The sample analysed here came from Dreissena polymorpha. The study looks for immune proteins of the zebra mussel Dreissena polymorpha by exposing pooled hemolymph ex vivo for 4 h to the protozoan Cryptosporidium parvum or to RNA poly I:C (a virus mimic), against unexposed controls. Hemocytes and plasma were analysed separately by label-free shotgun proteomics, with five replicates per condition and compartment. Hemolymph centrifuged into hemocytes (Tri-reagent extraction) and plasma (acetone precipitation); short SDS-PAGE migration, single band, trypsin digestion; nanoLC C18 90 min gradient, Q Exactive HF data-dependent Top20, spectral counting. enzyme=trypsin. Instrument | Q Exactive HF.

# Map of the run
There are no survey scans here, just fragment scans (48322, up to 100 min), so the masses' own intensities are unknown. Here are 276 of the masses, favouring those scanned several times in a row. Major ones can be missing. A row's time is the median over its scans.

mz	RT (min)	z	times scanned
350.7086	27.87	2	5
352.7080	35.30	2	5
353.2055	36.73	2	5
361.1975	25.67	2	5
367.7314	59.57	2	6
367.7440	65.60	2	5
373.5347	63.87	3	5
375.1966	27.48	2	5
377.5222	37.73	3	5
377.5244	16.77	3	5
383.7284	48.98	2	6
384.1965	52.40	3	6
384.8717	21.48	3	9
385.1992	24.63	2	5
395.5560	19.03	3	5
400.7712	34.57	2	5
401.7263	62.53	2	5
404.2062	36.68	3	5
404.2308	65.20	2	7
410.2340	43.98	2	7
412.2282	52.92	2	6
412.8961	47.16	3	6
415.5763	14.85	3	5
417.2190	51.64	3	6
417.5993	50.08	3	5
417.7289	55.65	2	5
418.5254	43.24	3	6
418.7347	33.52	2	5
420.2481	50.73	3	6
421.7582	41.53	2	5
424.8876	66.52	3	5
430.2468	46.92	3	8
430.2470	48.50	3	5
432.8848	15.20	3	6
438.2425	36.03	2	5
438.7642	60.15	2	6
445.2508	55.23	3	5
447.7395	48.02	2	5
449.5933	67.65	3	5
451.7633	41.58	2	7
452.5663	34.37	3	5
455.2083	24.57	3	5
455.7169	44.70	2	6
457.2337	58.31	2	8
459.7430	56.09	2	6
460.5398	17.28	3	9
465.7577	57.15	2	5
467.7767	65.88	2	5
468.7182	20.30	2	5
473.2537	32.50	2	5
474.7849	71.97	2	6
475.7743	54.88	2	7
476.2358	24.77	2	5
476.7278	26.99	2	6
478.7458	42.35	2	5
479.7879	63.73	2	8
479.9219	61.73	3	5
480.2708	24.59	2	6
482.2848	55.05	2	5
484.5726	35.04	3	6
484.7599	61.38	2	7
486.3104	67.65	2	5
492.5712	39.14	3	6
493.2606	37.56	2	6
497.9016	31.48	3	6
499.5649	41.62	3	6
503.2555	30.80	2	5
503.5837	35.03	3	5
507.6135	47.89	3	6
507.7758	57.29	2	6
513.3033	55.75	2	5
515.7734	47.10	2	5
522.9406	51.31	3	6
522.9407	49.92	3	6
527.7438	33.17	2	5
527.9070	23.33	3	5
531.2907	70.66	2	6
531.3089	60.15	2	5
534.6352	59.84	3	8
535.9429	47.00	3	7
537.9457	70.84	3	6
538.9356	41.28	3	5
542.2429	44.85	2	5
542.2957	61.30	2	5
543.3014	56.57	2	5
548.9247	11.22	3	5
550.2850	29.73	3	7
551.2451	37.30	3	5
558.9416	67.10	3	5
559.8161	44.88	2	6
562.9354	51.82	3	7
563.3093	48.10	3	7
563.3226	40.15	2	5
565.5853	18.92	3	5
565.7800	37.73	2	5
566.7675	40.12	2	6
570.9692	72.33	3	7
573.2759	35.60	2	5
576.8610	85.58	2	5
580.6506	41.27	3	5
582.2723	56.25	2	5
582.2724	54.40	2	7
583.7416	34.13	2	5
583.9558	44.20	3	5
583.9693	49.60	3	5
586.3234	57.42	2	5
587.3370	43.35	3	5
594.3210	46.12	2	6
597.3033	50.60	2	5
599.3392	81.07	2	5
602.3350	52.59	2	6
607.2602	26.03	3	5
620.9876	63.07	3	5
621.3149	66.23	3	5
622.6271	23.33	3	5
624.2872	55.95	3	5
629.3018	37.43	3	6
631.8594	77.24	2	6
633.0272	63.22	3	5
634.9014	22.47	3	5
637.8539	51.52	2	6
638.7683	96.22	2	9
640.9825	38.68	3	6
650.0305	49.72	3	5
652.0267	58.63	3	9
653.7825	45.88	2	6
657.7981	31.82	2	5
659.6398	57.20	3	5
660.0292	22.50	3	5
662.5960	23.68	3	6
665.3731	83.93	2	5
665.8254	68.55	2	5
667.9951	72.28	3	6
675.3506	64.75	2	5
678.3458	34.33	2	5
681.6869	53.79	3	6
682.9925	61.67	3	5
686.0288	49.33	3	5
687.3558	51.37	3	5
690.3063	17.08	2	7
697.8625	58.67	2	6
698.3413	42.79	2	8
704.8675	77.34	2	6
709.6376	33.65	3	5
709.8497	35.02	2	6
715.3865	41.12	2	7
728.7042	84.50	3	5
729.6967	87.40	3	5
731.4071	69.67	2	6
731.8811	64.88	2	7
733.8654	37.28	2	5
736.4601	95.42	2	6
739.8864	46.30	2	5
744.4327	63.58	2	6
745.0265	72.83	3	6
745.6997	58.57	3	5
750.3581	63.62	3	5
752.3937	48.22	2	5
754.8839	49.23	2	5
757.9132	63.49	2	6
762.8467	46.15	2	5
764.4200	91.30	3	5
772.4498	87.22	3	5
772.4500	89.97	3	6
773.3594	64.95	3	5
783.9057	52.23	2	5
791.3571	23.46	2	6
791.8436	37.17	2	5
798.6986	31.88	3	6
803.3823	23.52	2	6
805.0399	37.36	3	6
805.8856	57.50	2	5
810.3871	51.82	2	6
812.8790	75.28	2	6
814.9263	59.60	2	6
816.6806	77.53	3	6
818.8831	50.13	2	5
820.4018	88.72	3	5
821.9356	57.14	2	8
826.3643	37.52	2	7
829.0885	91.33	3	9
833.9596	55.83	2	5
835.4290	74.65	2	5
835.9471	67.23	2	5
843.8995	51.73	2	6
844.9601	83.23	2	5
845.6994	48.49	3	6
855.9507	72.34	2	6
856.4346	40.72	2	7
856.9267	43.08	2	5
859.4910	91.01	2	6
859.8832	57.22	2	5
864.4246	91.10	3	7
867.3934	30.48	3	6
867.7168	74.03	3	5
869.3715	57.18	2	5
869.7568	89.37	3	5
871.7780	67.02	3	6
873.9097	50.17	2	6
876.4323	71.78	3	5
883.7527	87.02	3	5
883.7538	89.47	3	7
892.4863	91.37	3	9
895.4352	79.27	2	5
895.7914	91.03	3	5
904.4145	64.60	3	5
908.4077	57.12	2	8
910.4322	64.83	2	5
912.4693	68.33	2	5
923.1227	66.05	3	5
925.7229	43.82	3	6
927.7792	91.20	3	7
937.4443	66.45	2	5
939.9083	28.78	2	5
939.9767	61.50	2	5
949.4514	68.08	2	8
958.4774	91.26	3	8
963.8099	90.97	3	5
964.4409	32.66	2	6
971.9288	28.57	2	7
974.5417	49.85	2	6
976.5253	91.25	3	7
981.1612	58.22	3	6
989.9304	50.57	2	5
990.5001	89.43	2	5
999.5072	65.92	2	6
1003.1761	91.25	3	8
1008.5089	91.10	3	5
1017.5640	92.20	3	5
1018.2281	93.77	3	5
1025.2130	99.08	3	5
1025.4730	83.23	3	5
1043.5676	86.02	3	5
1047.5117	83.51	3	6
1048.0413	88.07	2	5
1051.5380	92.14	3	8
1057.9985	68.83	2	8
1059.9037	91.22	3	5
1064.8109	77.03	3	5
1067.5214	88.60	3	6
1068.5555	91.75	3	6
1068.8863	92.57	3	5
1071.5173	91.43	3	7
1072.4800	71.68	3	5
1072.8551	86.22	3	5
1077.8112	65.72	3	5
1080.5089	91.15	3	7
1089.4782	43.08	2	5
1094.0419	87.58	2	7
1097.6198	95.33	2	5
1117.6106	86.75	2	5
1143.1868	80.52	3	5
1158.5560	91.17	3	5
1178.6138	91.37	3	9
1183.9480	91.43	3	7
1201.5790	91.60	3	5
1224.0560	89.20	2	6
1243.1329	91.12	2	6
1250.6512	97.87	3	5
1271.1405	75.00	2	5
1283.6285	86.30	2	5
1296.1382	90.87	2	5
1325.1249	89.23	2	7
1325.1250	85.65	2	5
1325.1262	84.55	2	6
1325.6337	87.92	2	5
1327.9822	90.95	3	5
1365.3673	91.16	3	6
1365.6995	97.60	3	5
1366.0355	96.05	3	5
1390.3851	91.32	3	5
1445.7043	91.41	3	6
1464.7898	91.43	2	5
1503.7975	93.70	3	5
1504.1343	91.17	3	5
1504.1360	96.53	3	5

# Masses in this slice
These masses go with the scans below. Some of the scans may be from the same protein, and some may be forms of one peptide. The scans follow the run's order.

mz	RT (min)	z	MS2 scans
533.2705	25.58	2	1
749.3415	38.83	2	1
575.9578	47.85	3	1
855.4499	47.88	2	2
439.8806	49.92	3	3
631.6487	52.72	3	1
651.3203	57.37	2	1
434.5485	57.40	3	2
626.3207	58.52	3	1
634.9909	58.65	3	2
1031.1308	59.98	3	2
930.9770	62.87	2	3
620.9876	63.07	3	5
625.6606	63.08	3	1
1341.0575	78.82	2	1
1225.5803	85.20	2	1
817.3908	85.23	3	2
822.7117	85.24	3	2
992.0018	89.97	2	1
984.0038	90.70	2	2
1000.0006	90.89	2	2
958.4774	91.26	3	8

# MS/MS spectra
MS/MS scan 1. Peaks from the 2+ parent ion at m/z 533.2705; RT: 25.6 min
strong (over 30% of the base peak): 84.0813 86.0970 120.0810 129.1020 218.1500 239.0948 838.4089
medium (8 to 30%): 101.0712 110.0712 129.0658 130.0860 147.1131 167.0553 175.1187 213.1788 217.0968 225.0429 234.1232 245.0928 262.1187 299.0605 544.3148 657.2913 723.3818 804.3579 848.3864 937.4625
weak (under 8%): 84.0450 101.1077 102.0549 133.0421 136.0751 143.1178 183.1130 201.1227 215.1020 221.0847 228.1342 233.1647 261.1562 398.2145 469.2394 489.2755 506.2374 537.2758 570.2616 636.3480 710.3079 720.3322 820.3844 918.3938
ID: GAVN(deam)SFRDAK (confidence 0.99)
Fragment ions: [(84.0813, "immonium K-NH3"), (101.0712, "a2"), (101.1077, "immonium K"), (120.0810, "immonium F"), (129.0658, "b2"), (129.1020, "y1-H2O"), (130.0860, "y1-NH3"), (147.1131, "y1"), (201.1227, "y2-NH3"), (215.1020, "int VN(deam)"), (218.1500, "y2"), (228.1342, "b3"), (469.2394, "y8(2+)"), (489.2755, "y4"), (506.2374, "int N(deam)SFR"), (636.3480, "y5"), (723.3818, "y6"), (820.3844, "y7-H2O"), (838.4089, "y7"), (848.3864, "b8"), (937.4625, "y8")]

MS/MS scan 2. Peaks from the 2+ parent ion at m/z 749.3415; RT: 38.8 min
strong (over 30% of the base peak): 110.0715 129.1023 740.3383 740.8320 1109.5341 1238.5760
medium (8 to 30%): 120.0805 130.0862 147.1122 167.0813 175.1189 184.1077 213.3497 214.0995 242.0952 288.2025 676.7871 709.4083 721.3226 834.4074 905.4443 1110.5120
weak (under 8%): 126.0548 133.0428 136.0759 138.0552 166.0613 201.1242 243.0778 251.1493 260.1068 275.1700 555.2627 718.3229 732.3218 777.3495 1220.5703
ID: QMEGFALHEGTGAK with a sodium ion in place of a proton (+21.982 Da); the site is not settled (confidence 0.90)
Fragment ions: [(110.0715, "immonium H"), (120.0805, "immonium F"), (129.1023, "y1-H2O"), (130.0862, "y1-NH3"), (147.1122, "y1"), (201.1242, "y2-NH3"), (242.0952, "b2-H2O"), (243.0778, "b2-NH3"), (251.1493, "int LH"), (260.1068, "b2"), (275.1700, "y3"), (721.3226, "y7"), (740.3383, "parent-H2O(2+)"), (740.8320, "parent-NH3(2+)"), (777.3495, "b7"), (834.4074, "y8"), (905.4443, "y9"), (1109.5341, "y11"), (1220.5703, "y12-H2O"), (1238.5760, "y12")]

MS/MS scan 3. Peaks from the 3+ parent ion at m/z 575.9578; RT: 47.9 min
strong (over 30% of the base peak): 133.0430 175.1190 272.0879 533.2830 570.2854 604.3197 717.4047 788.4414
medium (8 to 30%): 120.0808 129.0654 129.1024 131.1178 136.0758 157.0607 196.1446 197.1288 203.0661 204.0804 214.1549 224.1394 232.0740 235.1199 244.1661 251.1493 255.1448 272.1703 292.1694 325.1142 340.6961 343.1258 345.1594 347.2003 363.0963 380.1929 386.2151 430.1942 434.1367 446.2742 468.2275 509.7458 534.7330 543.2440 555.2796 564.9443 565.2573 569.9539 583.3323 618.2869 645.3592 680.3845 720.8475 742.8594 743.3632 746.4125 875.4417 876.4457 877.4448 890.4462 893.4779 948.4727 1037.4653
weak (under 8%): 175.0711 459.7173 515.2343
ID: QLLIEPEGQPHVATR plus a calcium ion in place of two protons (+37.947 Da), site not determined (confidence 0.90)
Fragment ions: [(175.1190, "y1"), (214.1549, "a2"), (224.1394, "b2-H2O"), (292.1694, "y5(2+)"), (340.6961, "y6(2+)"), (347.2003, "y3"), (446.2742, "y4"), (565.2573, "y10(2+)"), (569.9539, "parent-H2O(3+)"), (570.2854, "parent-NH3(3+)"), (583.3323, "y5"), (680.3845, "y6"), (742.8594, "y13(2+)"), (743.3632, "y13(2+) isotope")]

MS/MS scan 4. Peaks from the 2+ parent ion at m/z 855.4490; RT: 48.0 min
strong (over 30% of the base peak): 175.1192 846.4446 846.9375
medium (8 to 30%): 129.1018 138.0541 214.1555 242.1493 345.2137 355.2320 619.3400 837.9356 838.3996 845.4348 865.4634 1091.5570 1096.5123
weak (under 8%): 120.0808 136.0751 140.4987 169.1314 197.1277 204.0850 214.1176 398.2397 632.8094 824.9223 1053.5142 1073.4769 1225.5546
ID: QLLIEPEGQPHVATR with a sodium ion in place of a proton (+21.982 Da) (unlocalised) (confidence 0.40)
Fragment ions: [(175.1192, "y1"), (214.1555, "a2"), (242.1493, "b2"), (355.2320, "b3"), (619.3400, "b5"), (632.8094, "b11(2+)"), (845.4348, "b7"), (846.4446, "parent-H2O(2+)"), (846.9375, "parent-NH3(2+)"), (865.4634, "y8"), (1091.5570, "y10"), (1225.5546, "y11-NH3")]

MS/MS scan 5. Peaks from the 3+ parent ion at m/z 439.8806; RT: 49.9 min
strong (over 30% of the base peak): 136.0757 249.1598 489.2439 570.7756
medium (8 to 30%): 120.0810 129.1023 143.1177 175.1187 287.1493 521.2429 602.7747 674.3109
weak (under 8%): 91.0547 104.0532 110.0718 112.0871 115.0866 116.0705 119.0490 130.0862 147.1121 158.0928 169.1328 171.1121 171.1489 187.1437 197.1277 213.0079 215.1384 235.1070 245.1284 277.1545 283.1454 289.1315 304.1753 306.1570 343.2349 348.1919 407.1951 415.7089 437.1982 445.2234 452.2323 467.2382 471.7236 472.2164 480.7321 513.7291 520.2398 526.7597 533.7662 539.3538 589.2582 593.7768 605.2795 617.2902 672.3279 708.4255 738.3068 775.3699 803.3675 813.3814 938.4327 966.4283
ID: LYFRGPM(ox)MMR (confidence 0.95)
Fragment ions: [(104.0532, "immonium M"), (112.0871, "immonium R-NH3"), (120.0810, "immonium F"), (136.0757, "immonium Y"), (158.0928, "y1-NH3"), (175.1187, "y1"), (249.1598, "a2"), (277.1545, "b2"), (289.1315, "y2-NH3"), (304.1753, "int FR"), (306.1570, "y2"), (437.1982, "y3"), (467.2382, "int YFR"), (489.2439, "y8-CH4SO(2+)"), (520.2398, "y4-CH4SO"), (521.2429, "y8(2+)"), (570.7756, "y9-CH4SO(2+)"), (602.7747, "y9(2+)"), (617.2902, "y5-CH4SO"), (674.3109, "y6-CH4SO"), (738.3068, "y6")]

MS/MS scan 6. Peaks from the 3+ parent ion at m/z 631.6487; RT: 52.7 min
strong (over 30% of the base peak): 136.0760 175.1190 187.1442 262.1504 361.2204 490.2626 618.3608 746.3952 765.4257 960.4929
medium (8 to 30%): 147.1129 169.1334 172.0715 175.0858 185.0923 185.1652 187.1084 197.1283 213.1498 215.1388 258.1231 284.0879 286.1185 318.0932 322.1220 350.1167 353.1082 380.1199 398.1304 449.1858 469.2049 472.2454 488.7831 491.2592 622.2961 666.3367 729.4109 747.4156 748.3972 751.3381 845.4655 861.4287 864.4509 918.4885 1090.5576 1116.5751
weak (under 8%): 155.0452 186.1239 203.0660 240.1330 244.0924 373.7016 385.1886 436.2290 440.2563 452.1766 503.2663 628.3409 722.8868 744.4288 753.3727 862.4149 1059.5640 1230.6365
ID: MW(diox)VLTNGVVDSRPC(cam)VK (confidence 0.50); alternatively M(diox)WVLTNGVVDSRPC(cam)VK (confidence 0.40)
Positional isomers that this scan does not fully resolve.
Fragment ions (best match): [(147.1129, "y1"), (322.1220, "a2"), (350.1167, "b2"), (373.7016, "y6(2+)"), (449.1858, "b3"), (472.2454, "y8-NH3(2+)"), (503.2663, "y4"), (666.3367, "y12(2+)"), (722.8868, "y13(2+)"), (746.3952, "y6"), (861.4287, "y7"), (960.4929, "y8"), (1059.5640, "y9"), (1116.5751, "y10"), (1230.6365, "y11")]

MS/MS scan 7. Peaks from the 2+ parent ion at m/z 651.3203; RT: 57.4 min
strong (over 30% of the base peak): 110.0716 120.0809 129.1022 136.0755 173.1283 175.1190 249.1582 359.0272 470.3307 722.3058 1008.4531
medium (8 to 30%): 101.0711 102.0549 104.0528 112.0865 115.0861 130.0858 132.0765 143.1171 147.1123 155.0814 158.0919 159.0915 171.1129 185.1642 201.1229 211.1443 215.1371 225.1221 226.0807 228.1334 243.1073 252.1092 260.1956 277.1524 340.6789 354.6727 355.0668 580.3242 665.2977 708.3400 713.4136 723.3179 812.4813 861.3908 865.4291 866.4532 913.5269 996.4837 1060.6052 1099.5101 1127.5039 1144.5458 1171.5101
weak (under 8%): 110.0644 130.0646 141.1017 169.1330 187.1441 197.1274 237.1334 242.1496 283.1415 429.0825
Compared with scan 5, the neutral mass is about 15.99 Da lighter. Recurring here: that scan's b2 and y1. Moved by the same mass: scan 5's y6 to 722.3058.
ID: LYFRGPMMMR (confidence 0.99)
Fragment ions: [(104.0528, "immonium M"), (112.0865, "immonium R-NH3"), (120.0809, "immonium F"), (136.0755, "immonium Y"), (158.0919, "y1-NH3"), (175.1190, "y1"), (249.1582, "a2"), (277.1524, "b2"), (580.3242, "b4"), (665.2977, "y5"), (722.3058, "y6"), (861.3908, "y7-NH3"), (865.4291, "b7"), (996.4837, "b8"), (1008.4531, "y8-NH3"), (1127.5039, "b9"), (1171.5101, "y9-NH3")]

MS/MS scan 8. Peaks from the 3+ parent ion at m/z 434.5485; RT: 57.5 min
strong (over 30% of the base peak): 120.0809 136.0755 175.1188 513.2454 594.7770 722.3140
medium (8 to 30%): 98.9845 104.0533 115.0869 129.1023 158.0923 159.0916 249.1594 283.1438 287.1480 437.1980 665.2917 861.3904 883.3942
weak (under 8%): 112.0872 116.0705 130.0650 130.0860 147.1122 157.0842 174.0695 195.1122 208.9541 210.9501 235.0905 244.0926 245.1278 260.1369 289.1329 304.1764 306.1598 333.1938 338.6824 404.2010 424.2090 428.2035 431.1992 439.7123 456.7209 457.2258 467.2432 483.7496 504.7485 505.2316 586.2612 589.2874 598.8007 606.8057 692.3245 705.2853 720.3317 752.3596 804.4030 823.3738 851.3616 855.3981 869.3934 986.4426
Same neutral mass as scan 7, in a different charge state and at about the same time. Shared peaks include scan 7's y1, y5 and y6.
ID: LYFRGPMMMR (confidence 0.99)
Fragment ions: [(104.0533, "immonium M"), (112.0872, "immonium R-NH3"), (120.0809, "immonium F"), (136.0755, "immonium Y"), (158.0923, "y1-NH3"), (175.1188, "y1"), (249.1594, "a2"), (289.1329, "y2-NH3"), (304.1764, "int FR"), (306.1598, "y2"), (431.1992, "y7-NH3(2+)"), (437.1980, "y3"), (439.7123, "y7(2+)"), (467.2432, "int YFR"), (513.2454, "y8(2+)"), (586.2612, "y9-NH3(2+)"), (594.7770, "y9(2+)"), (665.2917, "y5"), (705.2853, "y6-NH3"), (722.3140, "y6"), (861.3904, "y7-NH3")]

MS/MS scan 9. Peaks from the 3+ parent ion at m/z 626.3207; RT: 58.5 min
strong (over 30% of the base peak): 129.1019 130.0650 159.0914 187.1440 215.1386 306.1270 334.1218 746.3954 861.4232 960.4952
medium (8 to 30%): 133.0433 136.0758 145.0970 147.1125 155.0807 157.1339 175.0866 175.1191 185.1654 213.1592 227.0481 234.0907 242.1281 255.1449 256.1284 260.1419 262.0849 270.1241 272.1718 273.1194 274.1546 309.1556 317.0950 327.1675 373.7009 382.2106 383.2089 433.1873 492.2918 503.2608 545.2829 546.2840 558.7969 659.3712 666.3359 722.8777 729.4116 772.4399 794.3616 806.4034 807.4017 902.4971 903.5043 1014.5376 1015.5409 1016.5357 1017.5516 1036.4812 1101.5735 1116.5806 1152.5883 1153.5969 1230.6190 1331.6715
ID: M(ox)WVLTNGVVDSRPC(cam)VK (confidence 0.99)
Fragment ions: [(129.1019, "y1-H2O"), (133.0433, "immonium C(cam)"), (147.1125, "y1"), (159.0914, "immonium W"), (270.1241, "b2-CH4SO"), (273.1194, "int TNG"), (306.1270, "a2"), (334.1218, "b2"), (373.7009, "y6(2+)"), (433.1873, "b3"), (503.2608, "y4"), (546.2840, "b4"), (558.7969, "y10(2+)"), (659.3712, "y5"), (666.3359, "y12(2+)"), (722.8777, "y13(2+)"), (746.3954, "y6"), (861.4232, "y7"), (960.4952, "y8"), (1016.5357, "b9"), (1116.5806, "y10"), (1230.6190, "y11"), (1331.6715, "y12")]

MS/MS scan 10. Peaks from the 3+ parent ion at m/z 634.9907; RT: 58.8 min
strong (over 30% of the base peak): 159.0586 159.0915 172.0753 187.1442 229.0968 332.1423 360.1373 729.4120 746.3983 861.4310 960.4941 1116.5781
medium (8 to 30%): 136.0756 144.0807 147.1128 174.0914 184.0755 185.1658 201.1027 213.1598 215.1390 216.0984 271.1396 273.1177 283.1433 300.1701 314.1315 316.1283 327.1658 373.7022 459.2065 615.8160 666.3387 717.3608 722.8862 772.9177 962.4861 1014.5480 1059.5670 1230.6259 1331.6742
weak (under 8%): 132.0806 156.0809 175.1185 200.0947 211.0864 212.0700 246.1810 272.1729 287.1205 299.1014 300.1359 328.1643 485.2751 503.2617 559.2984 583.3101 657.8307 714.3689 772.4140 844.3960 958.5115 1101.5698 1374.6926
Compared with scan 9, this peptide measures about 26.01 Da heavier. The peaks in common include scan 9's y6(2+), y7, y8, y10, y11, y12, y12(2+) and y13(2+). Moved by the same mass: scan 9's b2 to 360.1373, b3 to 459.2065.
ID: (+26)-M(ox)WVLTNGVVDSRPC(cam)VK (confidence 0.70); alternatively (+26)-MW(ox)VLTNGVVDSRPC(cam)VK (confidence 0.15)
Positional isomers that this scan does not fully resolve.
Fragment ions (best match): [(147.1128, "y1"), (159.0915, "immonium W"), (185.1658, "int VL-CO"), (187.1442, "int LT-CO"), (213.1598, "int VL"), (215.1390, "int LT"), (216.0984, "int TN"), (246.1810, "y2"), (271.1396, "int NGV"), (273.1177, "int TNG"), (332.1423, "a2"), (360.1373, "b2"), (373.7022, "y6(2+)"), (459.2065, "b3"), (503.2617, "y4"), (615.8160, "y11(2+)"), (657.8307, "y12-NH3(2+)"), (666.3387, "y12(2+)"), (714.3689, "y13-NH3(2+)"), (722.8862, "y13(2+)"), (746.3983, "y6"), (772.4140, "y14(2+)"), (772.9177, "y14(2+) isotope"), (844.3960, "b7"), (861.4310, "y7"), (960.4941, "y8"), (1059.5670, "y9"), (1116.5781, "y10"), (1230.6259, "y11"), (1331.6742, "y12")]

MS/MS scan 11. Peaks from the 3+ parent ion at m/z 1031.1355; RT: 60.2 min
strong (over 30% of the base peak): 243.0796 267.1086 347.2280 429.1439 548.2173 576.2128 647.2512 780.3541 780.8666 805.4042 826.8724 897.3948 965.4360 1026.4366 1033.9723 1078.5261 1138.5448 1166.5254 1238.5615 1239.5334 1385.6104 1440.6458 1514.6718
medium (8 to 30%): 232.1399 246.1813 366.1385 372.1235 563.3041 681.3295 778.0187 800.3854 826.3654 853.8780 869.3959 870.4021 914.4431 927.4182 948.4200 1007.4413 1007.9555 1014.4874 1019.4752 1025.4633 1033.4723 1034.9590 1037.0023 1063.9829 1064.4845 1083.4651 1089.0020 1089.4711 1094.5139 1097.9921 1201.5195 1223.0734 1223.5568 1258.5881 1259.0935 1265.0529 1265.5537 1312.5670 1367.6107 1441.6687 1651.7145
ID: (pyro)-QMEGFALHEGTGAKHEFC(cam)LC(cam)GGQSETVK (confidence 0.90)
Fragment ions: [(243.0796, "b2"), (246.1813, "y2"), (267.1086, "int HE"), (347.2280, "y3"), (372.1235, "b3"), (429.1439, "b4"), (548.2173, "a5"), (563.3041, "y5"), (576.2128, "b5"), (647.2512, "b6"), (780.3541, "b15-H2O(2+)"), (805.4042, "y8"), (826.3654, "y14(2+)"), (826.8724, "y14(2+) isotope"), (853.8780, "b16(2+)"), (869.3959, "a8"), (870.4021, "a8 isotope"), (897.3948, "b8"), (927.4182, "b17(2+)"), (948.4200, "y9-NH3"), (965.4360, "y9"), (1007.4413, "b18(2+)"), (1025.4633, "parent-NH3(3+)"), (1026.4366, "b9"), (1033.4723, "y19(2+)"), (1033.9723, "y19(2+) isotope"), (1063.9829, "b19(2+)"), (1078.5261, "y10"), (1083.4651, "b10"), (1089.0020, "y20-H2O(2+)"), (1089.4711, "y20-NH3(2+)"), (1097.9921, "y20(2+)"), (1166.5254, "y21(2+)"), (1223.0734, "y22(2+)"), (1238.5615, "y11"), (1258.5881, "y23(2+)"), (1259.0935, "y23(2+) isotope"), (1265.0529, "b23(2+)"), (1265.5537, "b23(2+) isotope"), (1312.5670, "b13"), (1367.6107, "y12-H2O"), (1385.6104, "y12"), (1440.6458, "b14"), (1514.6718, "y13"), (1651.7145, "y14")]

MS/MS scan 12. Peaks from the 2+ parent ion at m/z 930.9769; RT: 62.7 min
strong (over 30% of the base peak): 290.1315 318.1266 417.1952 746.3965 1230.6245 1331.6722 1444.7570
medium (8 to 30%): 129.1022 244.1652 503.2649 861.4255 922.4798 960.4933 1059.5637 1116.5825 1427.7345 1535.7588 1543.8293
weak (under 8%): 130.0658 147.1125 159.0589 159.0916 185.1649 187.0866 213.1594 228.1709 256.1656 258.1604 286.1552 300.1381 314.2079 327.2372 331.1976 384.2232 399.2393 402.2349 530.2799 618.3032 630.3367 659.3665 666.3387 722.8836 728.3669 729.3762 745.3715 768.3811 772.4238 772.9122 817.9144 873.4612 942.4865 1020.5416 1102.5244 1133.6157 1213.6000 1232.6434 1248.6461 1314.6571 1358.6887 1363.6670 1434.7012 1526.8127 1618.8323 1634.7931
Relative to scan 9, this peptide measures about 16.00 Da lighter. The peaks in common include scan 9's y6, y7, y8, y10, y11, y12, y12(2+) and y13(2+). Moved by the same mass: scan 9's b2 to 318.1266, b3 to 417.1952, b4 to 530.2799.
ID: MWVLTNGVVDSRPC(cam)VK (confidence 0.99)
Fragment ions: [(129.1022, "y1-H2O"), (147.1125, "y1"), (159.0916, "immonium W"), (185.1649, "int VL-CO"), (213.1594, "int VL"), (256.1656, "int GVV"), (258.1604, "int WV-CO"), (286.1552, "int WV"), (290.1315, "a2"), (314.2079, "int VLT"), (318.1266, "b2"), (399.2393, "int WVL"), (417.1952, "b3"), (503.2649, "y4"), (530.2799, "b4"), (659.3665, "y5"), (666.3387, "y12(2+)"), (722.8836, "y13(2+)"), (729.3762, "y6-NH3"), (745.3715, "b6"), (746.3965, "y6"), (772.4238, "y14(2+)"), (861.4255, "y7"), (942.4865, "y8-H2O"), (960.4933, "y8"), (1059.5637, "y9"), (1116.5825, "y10"), (1213.6000, "y11-NH3"), (1230.6245, "y11"), (1314.6571, "y12-NH3"), (1331.6722, "y12"), (1358.6887, "b12"), (1427.7345, "y13-NH3"), (1444.7570, "y13"), (1526.8127, "y14-NH3"), (1543.8293, "y14")]
Probably mixed in: VKVTADDLFKDIDASPK (2+, m/z 931.50): b2 228.1709, y2 244.1652, b3 327.2372, y3 331.1976, y4 402.2349, y9 1020.5416, y10 1133.6157, y11 1248.6461, y12 1363.6670, y14 1535.7588, b15 1618.8323

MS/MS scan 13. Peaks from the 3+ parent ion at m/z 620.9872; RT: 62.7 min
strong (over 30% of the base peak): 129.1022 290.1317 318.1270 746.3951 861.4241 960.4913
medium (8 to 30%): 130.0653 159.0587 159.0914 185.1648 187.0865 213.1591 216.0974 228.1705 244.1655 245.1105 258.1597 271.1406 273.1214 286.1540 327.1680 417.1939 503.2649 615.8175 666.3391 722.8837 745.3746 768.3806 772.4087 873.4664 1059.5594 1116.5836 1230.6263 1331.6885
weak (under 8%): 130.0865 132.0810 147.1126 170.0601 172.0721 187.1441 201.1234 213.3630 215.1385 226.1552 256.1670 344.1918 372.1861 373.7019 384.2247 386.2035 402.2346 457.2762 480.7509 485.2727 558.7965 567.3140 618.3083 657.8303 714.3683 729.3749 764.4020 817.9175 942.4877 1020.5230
Same neutral mass as scan 12, at another charge and at about the same time. The peaks in common include that scan's y8, y9, y10, y11, y12, y12(2+), y13(2+) and y14(2+).
ID: MWVLTNGVVDSRPC(cam)VK (confidence 0.99)
Fragment ions: [(129.1022, "y1-H2O"), (130.0865, "y1-NH3"), (147.1126, "y1"), (159.0914, "immonium W"), (172.0721, "int NG"), (185.1648, "int VL-CO"), (187.1441, "int LT-CO"), (213.1591, "int VL"), (215.1385, "int LT"), (216.0974, "int TN"), (228.1705, "y2-H2O"), (256.1670, "int GVV"), (258.1597, "int WV-CO"), (271.1406, "int NGV"), (273.1214, "int TNG"), (286.1540, "int WV"), (290.1317, "a2"), (318.1270, "b2"), (372.1861, "int TNGV"), (373.7019, "y6(2+)"), (386.2035, "int LTNG"), (417.1939, "b3"), (480.7509, "y8(2+)"), (503.2649, "y4"), (558.7965, "y10(2+)"), (615.8175, "y11(2+)"), (657.8303, "y12-NH3(2+)"), (666.3391, "y12(2+)"), (714.3683, "y13-NH3(2+)"), (722.8837, "y13(2+)"), (729.3749, "y6-NH3"), (745.3746, "b6"), (746.3951, "y6"), (772.4087, "y14(2+)"), (861.4241, "y7"), (942.4877, "y8-H2O"), (960.4913, "y8"), (1059.5594, "y9"), (1116.5836, "y10"), (1230.6263, "y11"), (1331.6885, "y12")]

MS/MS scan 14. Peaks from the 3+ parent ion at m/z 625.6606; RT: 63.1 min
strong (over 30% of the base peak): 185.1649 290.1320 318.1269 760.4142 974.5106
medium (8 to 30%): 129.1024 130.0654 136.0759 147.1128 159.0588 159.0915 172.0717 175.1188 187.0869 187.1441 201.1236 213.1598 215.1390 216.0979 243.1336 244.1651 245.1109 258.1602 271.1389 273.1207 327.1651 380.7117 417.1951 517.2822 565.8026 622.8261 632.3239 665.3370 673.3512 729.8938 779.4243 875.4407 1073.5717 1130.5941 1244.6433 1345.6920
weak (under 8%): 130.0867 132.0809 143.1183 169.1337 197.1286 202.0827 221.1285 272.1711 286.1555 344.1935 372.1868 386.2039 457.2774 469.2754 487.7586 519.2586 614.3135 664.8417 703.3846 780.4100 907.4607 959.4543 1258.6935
Against scan 13, the neutral mass is about 14.02 Da heavier. Shared peaks include scan 13's b2, b3 and y1. Shifted by that mass, divided by the ion's charge: scan 13's y4 to 517.2822, y6 to 760.4142, y6(2+) to 380.7117, y7 to 875.4407, y8 to 974.5106.
ID: MWVLTNGVVDSRPC(pam)VK (confidence 0.70)
Fragment ions: [(129.1024, "y1-H2O"), (130.0867, "y1-NH3"), (147.1128, "y1"), (159.0915, "immonium W"), (172.0717, "int NG"), (185.1649, "int VL-CO"), (187.1441, "int LT-CO"), (197.1286, "int LT-H2O"), (213.1598, "int VL"), (215.1390, "int LT"), (216.0979, "int TN"), (258.1602, "int WV-CO"), (271.1389, "int NGV"), (273.1207, "int TNG"), (286.1555, "int WV"), (290.1320, "a2"), (318.1269, "b2"), (372.1868, "int TNGV"), (380.7117, "y6(2+)"), (386.2039, "int LTNG"), (417.1951, "b3"), (487.7586, "y8(2+)"), (517.2822, "y4"), (565.8026, "y10(2+)"), (614.3135, "y11-NH3(2+)"), (622.8261, "y11(2+)"), (664.8417, "y12-NH3(2+)"), (665.3370, "y12-NH3(2+) isotope"), (673.3512, "y12(2+)"), (729.8938, "y13(2+)"), (760.4142, "y6"), (779.4243, "y14(2+)"), (875.4407, "y7"), (974.5106, "y8"), (1073.5717, "y9"), (1130.5941, "y10"), (1244.6433, "y11"), (1345.6920, "y12")]

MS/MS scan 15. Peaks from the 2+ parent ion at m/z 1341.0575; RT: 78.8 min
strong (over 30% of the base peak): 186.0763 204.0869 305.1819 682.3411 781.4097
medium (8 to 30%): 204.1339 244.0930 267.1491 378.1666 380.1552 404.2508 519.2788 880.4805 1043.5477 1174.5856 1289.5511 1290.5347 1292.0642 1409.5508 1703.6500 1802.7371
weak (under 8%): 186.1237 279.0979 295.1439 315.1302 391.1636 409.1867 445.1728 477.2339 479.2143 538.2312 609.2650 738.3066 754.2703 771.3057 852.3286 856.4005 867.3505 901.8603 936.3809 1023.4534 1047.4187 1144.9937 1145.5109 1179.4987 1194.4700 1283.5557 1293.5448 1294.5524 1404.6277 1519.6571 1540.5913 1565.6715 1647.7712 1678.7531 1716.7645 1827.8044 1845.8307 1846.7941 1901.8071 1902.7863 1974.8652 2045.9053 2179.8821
ID: FFNEAEES(ph)KDDDMYVVYDVTGK (confidence 0.99)
Fragment ions: [(186.1237, "y2-H2O"), (204.1339, "y2"), (244.0930, "int NE"), (267.1491, "a2"), (279.0979, "int YD"), (295.1439, "b2"), (305.1819, "y3"), (315.1302, "int NEA"), (378.1666, "int VYD"), (391.1636, "int FNE"), (404.2508, "y4"), (409.1867, "b3"), (477.2339, "int VVYD"), (479.2143, "int YDVT"), (519.2788, "y5"), (538.2312, "b4"), (609.2650, "b5"), (682.3411, "y6"), (738.3066, "b6"), (754.2703, "b12(2+)"), (781.4097, "y7"), (852.3286, "b14-H3PO4(2+)"), (867.3505, "b7"), (880.4805, "y8"), (901.8603, "b15-H3PO4(2+)"), (936.3809, "b8-H3PO4"), (1023.4534, "y18-H3PO4(2+)"), (1043.5477, "y9"), (1144.9937, "y20-H3PO4(2+)"), (1174.5856, "y10"), (1179.4987, "b10-H3PO4"), (1292.0642, "parent-H3PO4(2+)"), (1404.6277, "y12"), (1409.5508, "b12-H3PO4"), (1519.6571, "y13"), (1540.5913, "b13-H3PO4"), (1647.7712, "y14"), (1703.6500, "b14-H3PO4"), (1716.7645, "y15-H3PO4"), (1802.7371, "b15-H3PO4"), (1845.8307, "y16-H3PO4"), (1901.8071, "b16-H3PO4"), (1974.8652, "y17-H3PO4"), (2045.9053, "y18-H3PO4"), (2179.8821, "b18-H3PO4")]

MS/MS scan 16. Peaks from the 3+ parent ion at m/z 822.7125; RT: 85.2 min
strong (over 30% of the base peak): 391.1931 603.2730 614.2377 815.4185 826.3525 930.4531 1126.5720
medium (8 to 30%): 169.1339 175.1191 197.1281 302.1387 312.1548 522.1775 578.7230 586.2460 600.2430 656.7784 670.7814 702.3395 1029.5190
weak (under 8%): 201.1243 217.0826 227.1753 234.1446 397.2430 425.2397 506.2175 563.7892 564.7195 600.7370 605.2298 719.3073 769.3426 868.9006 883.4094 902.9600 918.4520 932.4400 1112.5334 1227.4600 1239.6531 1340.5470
ID: GGESDSETIELALPVDLVPDSER + a calcium ion in place of two protons (+37.947 Da) (site open) (confidence 0.90)
Fragment ions: [(169.1339, "int PV-CO"), (175.1191, "y1"), (197.1281, "int PV"), (217.0826, "int ES"), (302.1387, "y5(2+)"), (312.1548, "int PVD"), (391.1931, "y3"), (425.2397, "int LPVD"), (506.2175, "y4"), (563.7892, "y10(2+)"), (586.2460, "y5-NH3"), (603.2730, "y5"), (702.3395, "y6"), (815.4185, "y7"), (902.9600, "y16(2+)"), (930.4531, "y8"), (1029.5190, "y9"), (1126.5720, "y10"), (1227.4600, "b12"), (1239.6531, "y11"), (1340.5470, "b13")]

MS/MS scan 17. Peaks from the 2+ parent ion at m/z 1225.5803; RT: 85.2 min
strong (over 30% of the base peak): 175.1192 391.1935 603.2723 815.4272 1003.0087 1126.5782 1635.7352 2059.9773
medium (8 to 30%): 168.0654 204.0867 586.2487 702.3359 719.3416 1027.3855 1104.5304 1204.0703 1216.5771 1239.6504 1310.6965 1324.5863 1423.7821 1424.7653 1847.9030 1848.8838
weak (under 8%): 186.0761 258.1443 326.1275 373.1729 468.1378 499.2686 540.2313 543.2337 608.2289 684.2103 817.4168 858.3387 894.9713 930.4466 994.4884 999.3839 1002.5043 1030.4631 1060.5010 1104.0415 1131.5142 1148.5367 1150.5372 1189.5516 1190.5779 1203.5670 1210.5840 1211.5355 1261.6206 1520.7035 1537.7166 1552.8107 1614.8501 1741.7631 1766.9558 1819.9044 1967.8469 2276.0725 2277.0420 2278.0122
ID: not identified

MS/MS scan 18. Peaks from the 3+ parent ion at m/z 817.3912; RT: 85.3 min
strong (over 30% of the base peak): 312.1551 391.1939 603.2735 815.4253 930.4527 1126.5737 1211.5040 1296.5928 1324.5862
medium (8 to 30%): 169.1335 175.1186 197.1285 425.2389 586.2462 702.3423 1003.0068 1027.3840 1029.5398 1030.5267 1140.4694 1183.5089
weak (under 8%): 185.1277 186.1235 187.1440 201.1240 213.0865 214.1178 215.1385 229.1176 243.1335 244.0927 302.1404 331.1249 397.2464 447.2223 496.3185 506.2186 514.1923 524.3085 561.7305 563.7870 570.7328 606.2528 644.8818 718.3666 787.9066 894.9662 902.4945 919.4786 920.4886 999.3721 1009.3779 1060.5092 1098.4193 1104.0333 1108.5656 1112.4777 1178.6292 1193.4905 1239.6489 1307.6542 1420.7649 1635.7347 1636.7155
Against scan 16, this peptide measures about 15.96 Da lighter. The peaks in common include scan 16's y5, y5(2+), y6, y7, y8, y10, y10(2+) and y11. Shifted by that mass, divided by the ion's charge: that scan's b12 to 1211.5040, b13 to 1324.5862, y16(2+) to 894.9662.
ID: GGESDSETIELALPVDLVPDSER + a sodium ion in place of a proton (+21.982 Da) (site open) (confidence 0.90)
Fragment ions: [(169.1335, "int PV-CO"), (175.1186, "y1"), (185.1277, "int LA"), (187.1440, "int TI-CO"), (197.1285, "int PV"), (201.1240, "int DL-CO"), (213.0865, "int PD"), (215.1385, "int TI"), (229.1176, "int DL"), (244.0927, "b3"), (302.1404, "y5(2+)"), (312.1551, "int PVD"), (331.1249, "b4"), (391.1939, "y3"), (425.2389, "int LPVD"), (506.2186, "y4"), (524.3085, "int PVDLV"), (563.7870, "y10(2+)"), (586.2462, "y5-NH3"), (603.2735, "y5"), (702.3423, "y6"), (787.9066, "y14(2+)"), (815.4253, "y7"), (894.9662, "y16(2+)"), (930.4527, "y8"), (1003.0068, "y18(2+)"), (1009.3779, "b10-H2O"), (1027.3840, "b10"), (1104.0333, "y20(2+)"), (1108.5656, "y10-H2O"), (1112.4777, "a11"), (1126.5737, "y10"), (1140.4694, "b11"), (1183.5089, "a12"), (1193.4905, "b12-H2O"), (1211.5040, "b12"), (1239.6489, "y11"), (1296.5928, "a13"), (1324.5862, "b13"), (1635.7347, "b16")]

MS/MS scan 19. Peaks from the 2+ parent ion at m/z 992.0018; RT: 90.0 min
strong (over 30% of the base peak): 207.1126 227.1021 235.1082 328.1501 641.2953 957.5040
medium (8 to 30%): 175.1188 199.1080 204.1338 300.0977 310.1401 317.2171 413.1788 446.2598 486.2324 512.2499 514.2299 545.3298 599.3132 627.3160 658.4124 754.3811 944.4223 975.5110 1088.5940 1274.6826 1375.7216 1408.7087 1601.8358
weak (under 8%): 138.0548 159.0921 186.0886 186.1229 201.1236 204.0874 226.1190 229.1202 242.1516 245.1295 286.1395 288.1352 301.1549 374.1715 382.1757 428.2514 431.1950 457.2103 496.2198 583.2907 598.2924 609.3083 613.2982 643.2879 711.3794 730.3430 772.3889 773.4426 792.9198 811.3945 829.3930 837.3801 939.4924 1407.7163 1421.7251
ID: SFFPETWLW(ox)DIVELGK (confidence 0.90)
Fragment ions: [(159.0921, "immonium W"), (186.1229, "y2-H2O"), (199.1080, "int PE-CO"), (201.1236, "int DI-CO"), (204.1338, "y2"), (207.1126, "a2"), (227.1021, "int PE"), (229.1202, "int DI"), (235.1082, "b2"), (245.1295, "int FP"), (288.1352, "int TW"), (310.1401, "int PET-H2O"), (317.2171, "y3"), (328.1501, "int PET"), (374.1715, "int FPE"), (382.1757, "b3"), (428.2514, "y4-H2O"), (431.1950, "int LW(ox)D"), (446.2598, "y4"), (514.2299, "int PETW"), (545.3298, "y5"), (627.3160, "int PETWL"), (658.4124, "y6"), (773.4426, "y7"), (957.5040, "y8-H2O"), (975.5110, "y8"), (1088.5940, "y9"), (1274.6826, "y10"), (1375.7216, "y11"), (1601.8358, "y13")]

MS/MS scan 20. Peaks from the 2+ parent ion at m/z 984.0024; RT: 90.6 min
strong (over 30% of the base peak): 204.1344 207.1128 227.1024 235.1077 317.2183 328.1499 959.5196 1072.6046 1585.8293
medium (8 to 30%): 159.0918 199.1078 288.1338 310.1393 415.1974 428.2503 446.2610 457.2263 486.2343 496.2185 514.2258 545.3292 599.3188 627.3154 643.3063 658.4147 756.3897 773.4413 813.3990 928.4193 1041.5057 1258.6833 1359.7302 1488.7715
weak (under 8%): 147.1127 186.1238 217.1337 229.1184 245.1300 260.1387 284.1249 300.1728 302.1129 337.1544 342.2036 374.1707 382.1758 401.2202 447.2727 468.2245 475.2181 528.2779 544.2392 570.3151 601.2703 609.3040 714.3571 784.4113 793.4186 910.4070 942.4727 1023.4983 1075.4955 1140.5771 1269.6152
Compared with scan 19, this peptide measures about 16.00 Da lighter. The peaks in common include scan 19's b2, b3, y2, y3, y4, y5, y6 and y7. Shifted by that mass: scan 19's y8 to 959.5196, y9 to 1072.6046, y10 to 1258.6833, y11 to 1359.7302, y13 to 1585.8293.
ID: SFFPETWLWDIVELGK (confidence 0.99)
Fragment ions: [(147.1127, "y1"), (159.0918, "immonium W"), (186.1238, "y2-H2O"), (199.1078, "int PE-CO"), (204.1344, "y2"), (207.1128, "a2"), (217.1337, "int FP-CO"), (227.1024, "int PE"), (229.1184, "int DI"), (235.1077, "b2"), (245.1300, "int FP"), (260.1387, "int TW-CO"), (288.1338, "int TW"), (300.1728, "int WL"), (302.1129, "int WD"), (310.1393, "int PET-H2O"), (317.2183, "y3"), (328.1499, "int PET"), (342.2036, "int IVE"), (374.1707, "int FPE"), (382.1758, "b3"), (401.2202, "int TWL"), (415.1974, "int LWD"), (428.2503, "y4-H2O"), (446.2610, "y4"), (457.2263, "int DIVE"), (475.2181, "int FPET"), (514.2258, "int PETW"), (528.2779, "int LWDI"), (545.3292, "y5"), (627.3154, "int PETWL"), (658.4147, "y6"), (773.4413, "y7"), (784.4113, "y13-H2O(2+)"), (793.4186, "y13(2+)"), (959.5196, "y8"), (1072.6046, "y9"), (1258.6833, "y10"), (1359.7302, "y11"), (1488.7715, "y12"), (1585.8293, "y13")]

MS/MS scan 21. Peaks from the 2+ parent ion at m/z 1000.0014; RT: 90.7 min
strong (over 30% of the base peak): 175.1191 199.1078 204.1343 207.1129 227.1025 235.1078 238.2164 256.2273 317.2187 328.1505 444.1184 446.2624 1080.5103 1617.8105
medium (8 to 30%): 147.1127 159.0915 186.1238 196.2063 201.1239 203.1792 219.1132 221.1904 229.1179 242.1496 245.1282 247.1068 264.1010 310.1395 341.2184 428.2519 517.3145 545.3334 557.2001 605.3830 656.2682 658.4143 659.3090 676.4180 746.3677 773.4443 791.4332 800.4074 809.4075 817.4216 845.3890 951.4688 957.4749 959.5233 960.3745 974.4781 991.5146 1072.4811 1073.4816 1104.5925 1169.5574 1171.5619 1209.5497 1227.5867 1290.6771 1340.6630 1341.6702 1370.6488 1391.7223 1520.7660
Relative to scan 20, this peptide measures about 32.00 Da heavier. Shared peaks include scan 20's b2, y1, y2, y3, y4, y5, y6 and y7. Moved by the same mass: that scan's y8 to 991.5146, y9 to 1104.5925, y10 to 1290.6771, y11 to 1391.7223, y12 to 1520.7660.
ID: SFFPETWLW(diox)DIVELGK (confidence 0.90)
Fragment ions: [(147.1127, "y1"), (159.0915, "immonium W"), (186.1238, "y2-H2O"), (199.1078, "int PE-CO"), (201.1239, "int DI-CO"), (204.1343, "y2"), (207.1129, "a2"), (227.1025, "int PE"), (229.1179, "int DI"), (235.1078, "b2"), (245.1282, "int FP"), (310.1395, "int PET-H2O"), (317.2187, "y3"), (328.1505, "int PET"), (428.2519, "y4-H2O"), (446.2624, "y4"), (545.3334, "y5"), (658.4143, "y6"), (773.4443, "y7"), (800.4074, "y13-H2O(2+)"), (809.4075, "y13(2+)"), (845.3890, "int PETWLW(diox)"), (974.4781, "y8-NH3"), (991.5146, "y8"), (1104.5925, "y9"), (1290.6771, "y10"), (1391.7223, "y11"), (1520.7660, "y12"), (1617.8105, "y13")]

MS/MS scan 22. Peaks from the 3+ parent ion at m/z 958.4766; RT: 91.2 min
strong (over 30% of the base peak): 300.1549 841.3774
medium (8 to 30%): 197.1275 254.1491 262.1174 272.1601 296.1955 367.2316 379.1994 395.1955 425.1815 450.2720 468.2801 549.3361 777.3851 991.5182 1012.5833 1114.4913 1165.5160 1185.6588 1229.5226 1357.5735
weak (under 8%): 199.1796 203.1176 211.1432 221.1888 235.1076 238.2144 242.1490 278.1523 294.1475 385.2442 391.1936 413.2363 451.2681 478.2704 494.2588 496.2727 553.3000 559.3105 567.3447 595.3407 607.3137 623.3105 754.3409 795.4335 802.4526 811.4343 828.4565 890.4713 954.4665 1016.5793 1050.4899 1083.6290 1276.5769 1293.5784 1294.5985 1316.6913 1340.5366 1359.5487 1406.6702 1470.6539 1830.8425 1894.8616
ID: GEILPVVATVFNYLQDC(cam)ISMEVTM(ox)K (confidence 0.80); alternatively GEILPVVATVFNYLQDC(cam)ISM(ox)EVTMK (confidence 0.20)
Positional isomers that this scan does not fully resolve.
Fragment ions (best match): [(197.1275, "int PV"), (211.1432, "int LP"), (242.1490, "int LQ"), (262.1174, "int FN"), (272.1601, "a3"), (294.1475, "y2"), (296.1955, "int PVV"), (300.1549, "b3"), (367.2316, "int PVVA"), (385.2442, "a4"), (391.1936, "int NYL"), (395.1955, "y3"), (413.2363, "b4"), (425.1815, "int FNY"), (468.2801, "int PVVAT"), (494.2588, "y4"), (559.3105, "y5-CH4SO"), (567.3447, "int PVVATV"), (623.3105, "y5"), (754.3409, "y6"), (841.3774, "y7"), (954.4665, "y8"), (1050.4899, "y9-CH4SO"), (1114.4913, "y9"), (1165.5160, "y10-CH4SO"), (1229.5226, "y10"), (1293.5784, "y11-CH4SO"), (1340.5366, "y11-NH3"), (1357.5735, "y11"), (1406.6702, "y12-CH4SO"), (1470.6539, "y12"), (1830.8425, "y15-CH4SO"), (1894.8616, "y15")]

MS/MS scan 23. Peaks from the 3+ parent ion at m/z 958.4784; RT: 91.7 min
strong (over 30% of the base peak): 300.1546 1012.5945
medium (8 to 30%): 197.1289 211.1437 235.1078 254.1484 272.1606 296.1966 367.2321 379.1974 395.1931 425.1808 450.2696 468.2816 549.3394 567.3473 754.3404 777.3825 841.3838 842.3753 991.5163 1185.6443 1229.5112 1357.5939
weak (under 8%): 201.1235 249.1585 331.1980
ID: GEILPVVATVFNYLQDC(cam)ISM(ox)EVTMK (confidence 0.60); alternatively GEILPVVATVFNYLQDC(cam)ISMEVTM(ox)K (confidence 0.25)
Positional isomers that this scan does not fully resolve.
Fragment ions (best match): [(197.1289, "int PV"), (201.1235, "int TV"), (211.1437, "int LP"), (272.1606, "a3"), (296.1966, "int PVV"), (300.1546, "b3"), (367.2321, "int PVVA"), (379.1974, "y3"), (425.1808, "int FNY"), (468.2816, "int PVVAT"), (567.3473, "int PVVATV"), (754.3404, "y6"), (777.3825, "y7-CH4SO"), (841.3838, "y7"), (1229.5112, "y10"), (1357.5939, "y11")]

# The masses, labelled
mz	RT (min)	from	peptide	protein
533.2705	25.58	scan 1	GAVN(deam)SFRDAK	Alpha-2-macroglobulin (A0A9D4K7I7)
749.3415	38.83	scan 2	QMEGFALHEGTGAK with a sodium ion in place of a proton (+21.982 Da) (unlocalised)	Alpha-2-macroglobulin (A0A9D4K7I7)
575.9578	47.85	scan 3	QLLIEPEGQPHVATR with a calcium ion in place of two protons (+37.947 Da) (unlocalised)	Alpha-2-macroglobulin (A0A9D4K7I7)
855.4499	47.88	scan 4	QLLIEPEGQPHVATR, carrying a sodium ion in place of a proton (+21.982 Da) at an undetermined site (only a guess)	Alpha-2-macroglobulin (A0A9D4K7I7), if the peptide is right
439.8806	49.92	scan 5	LYFRGPM(ox)MMR	Alpha-2-macroglobulin (A0A9D4K7I7)
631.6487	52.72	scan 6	MW(diox)VLTNGVVDSRPC(cam)VK (site uncertain)	Alpha-2-macroglobulin (A0A9D4K7I7)
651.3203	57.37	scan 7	LYFRGPMMMR	Alpha-2-macroglobulin (A0A9D4K7I7)
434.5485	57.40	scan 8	LYFRGPMMMR	Alpha-2-macroglobulin (A0A9D4K7I7)
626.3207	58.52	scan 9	M(ox)WVLTNGVVDSRPC(cam)VK	Alpha-2-macroglobulin (A0A9D4K7I7)
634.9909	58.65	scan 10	(+26)-M(ox)WVLTNGVVDSRPC(cam)VK (site uncertain)	Alpha-2-macroglobulin (A0A9D4K7I7)
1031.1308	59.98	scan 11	(pyro)-QMEGFALHEGTGAKHEFC(cam)LC(cam)GGQSETVK	Alpha-2-macroglobulin (A0A9D4K7I7)
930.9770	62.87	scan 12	MWVLTNGVVDSRPC(cam)VK	Alpha-2-macroglobulin (A0A9D4K7I7)
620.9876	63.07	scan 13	MWVLTNGVVDSRPC(cam)VK	Alpha-2-macroglobulin (A0A9D4K7I7)
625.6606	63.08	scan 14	MWVLTNGVVDSRPC(pam)VK (uncertain)	Alpha-2-macroglobulin (A0A9D4K7I7), if the peptide is right
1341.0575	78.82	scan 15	FFNEAEES(ph)KDDDMYVVYDVTGK	Alpha-2-macroglobulin (A0A9D4K7I7)
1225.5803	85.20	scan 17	not assigned	-
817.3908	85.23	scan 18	GGESDSETIELALPVDLVPDSER + a sodium ion in place of a proton (+21.982 Da) (site open)	Alpha-2-macroglobulin (A0A9D4K7I7)
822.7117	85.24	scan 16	GGESDSETIELALPVDLVPDSER, carrying a calcium ion in place of two protons (+37.947 Da) at an undetermined site	Alpha-2-macroglobulin (A0A9D4K7I7)
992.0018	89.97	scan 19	SFFPETWLW(ox)DIVELGK	Alpha-2-macroglobulin (A0A9D4K7I7)
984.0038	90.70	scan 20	SFFPETWLWDIVELGK	Alpha-2-macroglobulin (A0A9D4K7I7)
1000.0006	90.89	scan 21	SFFPETWLW(diox)DIVELGK	Alpha-2-macroglobulin (A0A9D4K7I7)
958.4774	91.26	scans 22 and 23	GEILPVVATVFNYLQDC(cam)ISMEVTM(ox)K (site uncertain)	Alpha-2-macroglobulin (A0A9D4K7I7)

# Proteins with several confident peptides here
- Scans 1, 2, 3, 5, 6, 7, 8, 9, 10, 11, 12, 13, 15, 16, 18, 19, 20, 21, 22 and 23: 10 peptides of Alpha-2-macroglobulin (DPMN_107739, A0A9D4K7I7). These scans cover residues 779-826, 831-840, 877-892, 949-1001, 1046-1060 and 1068-1090 of its 1786 residues. Scans 4 and 14 may belong here too.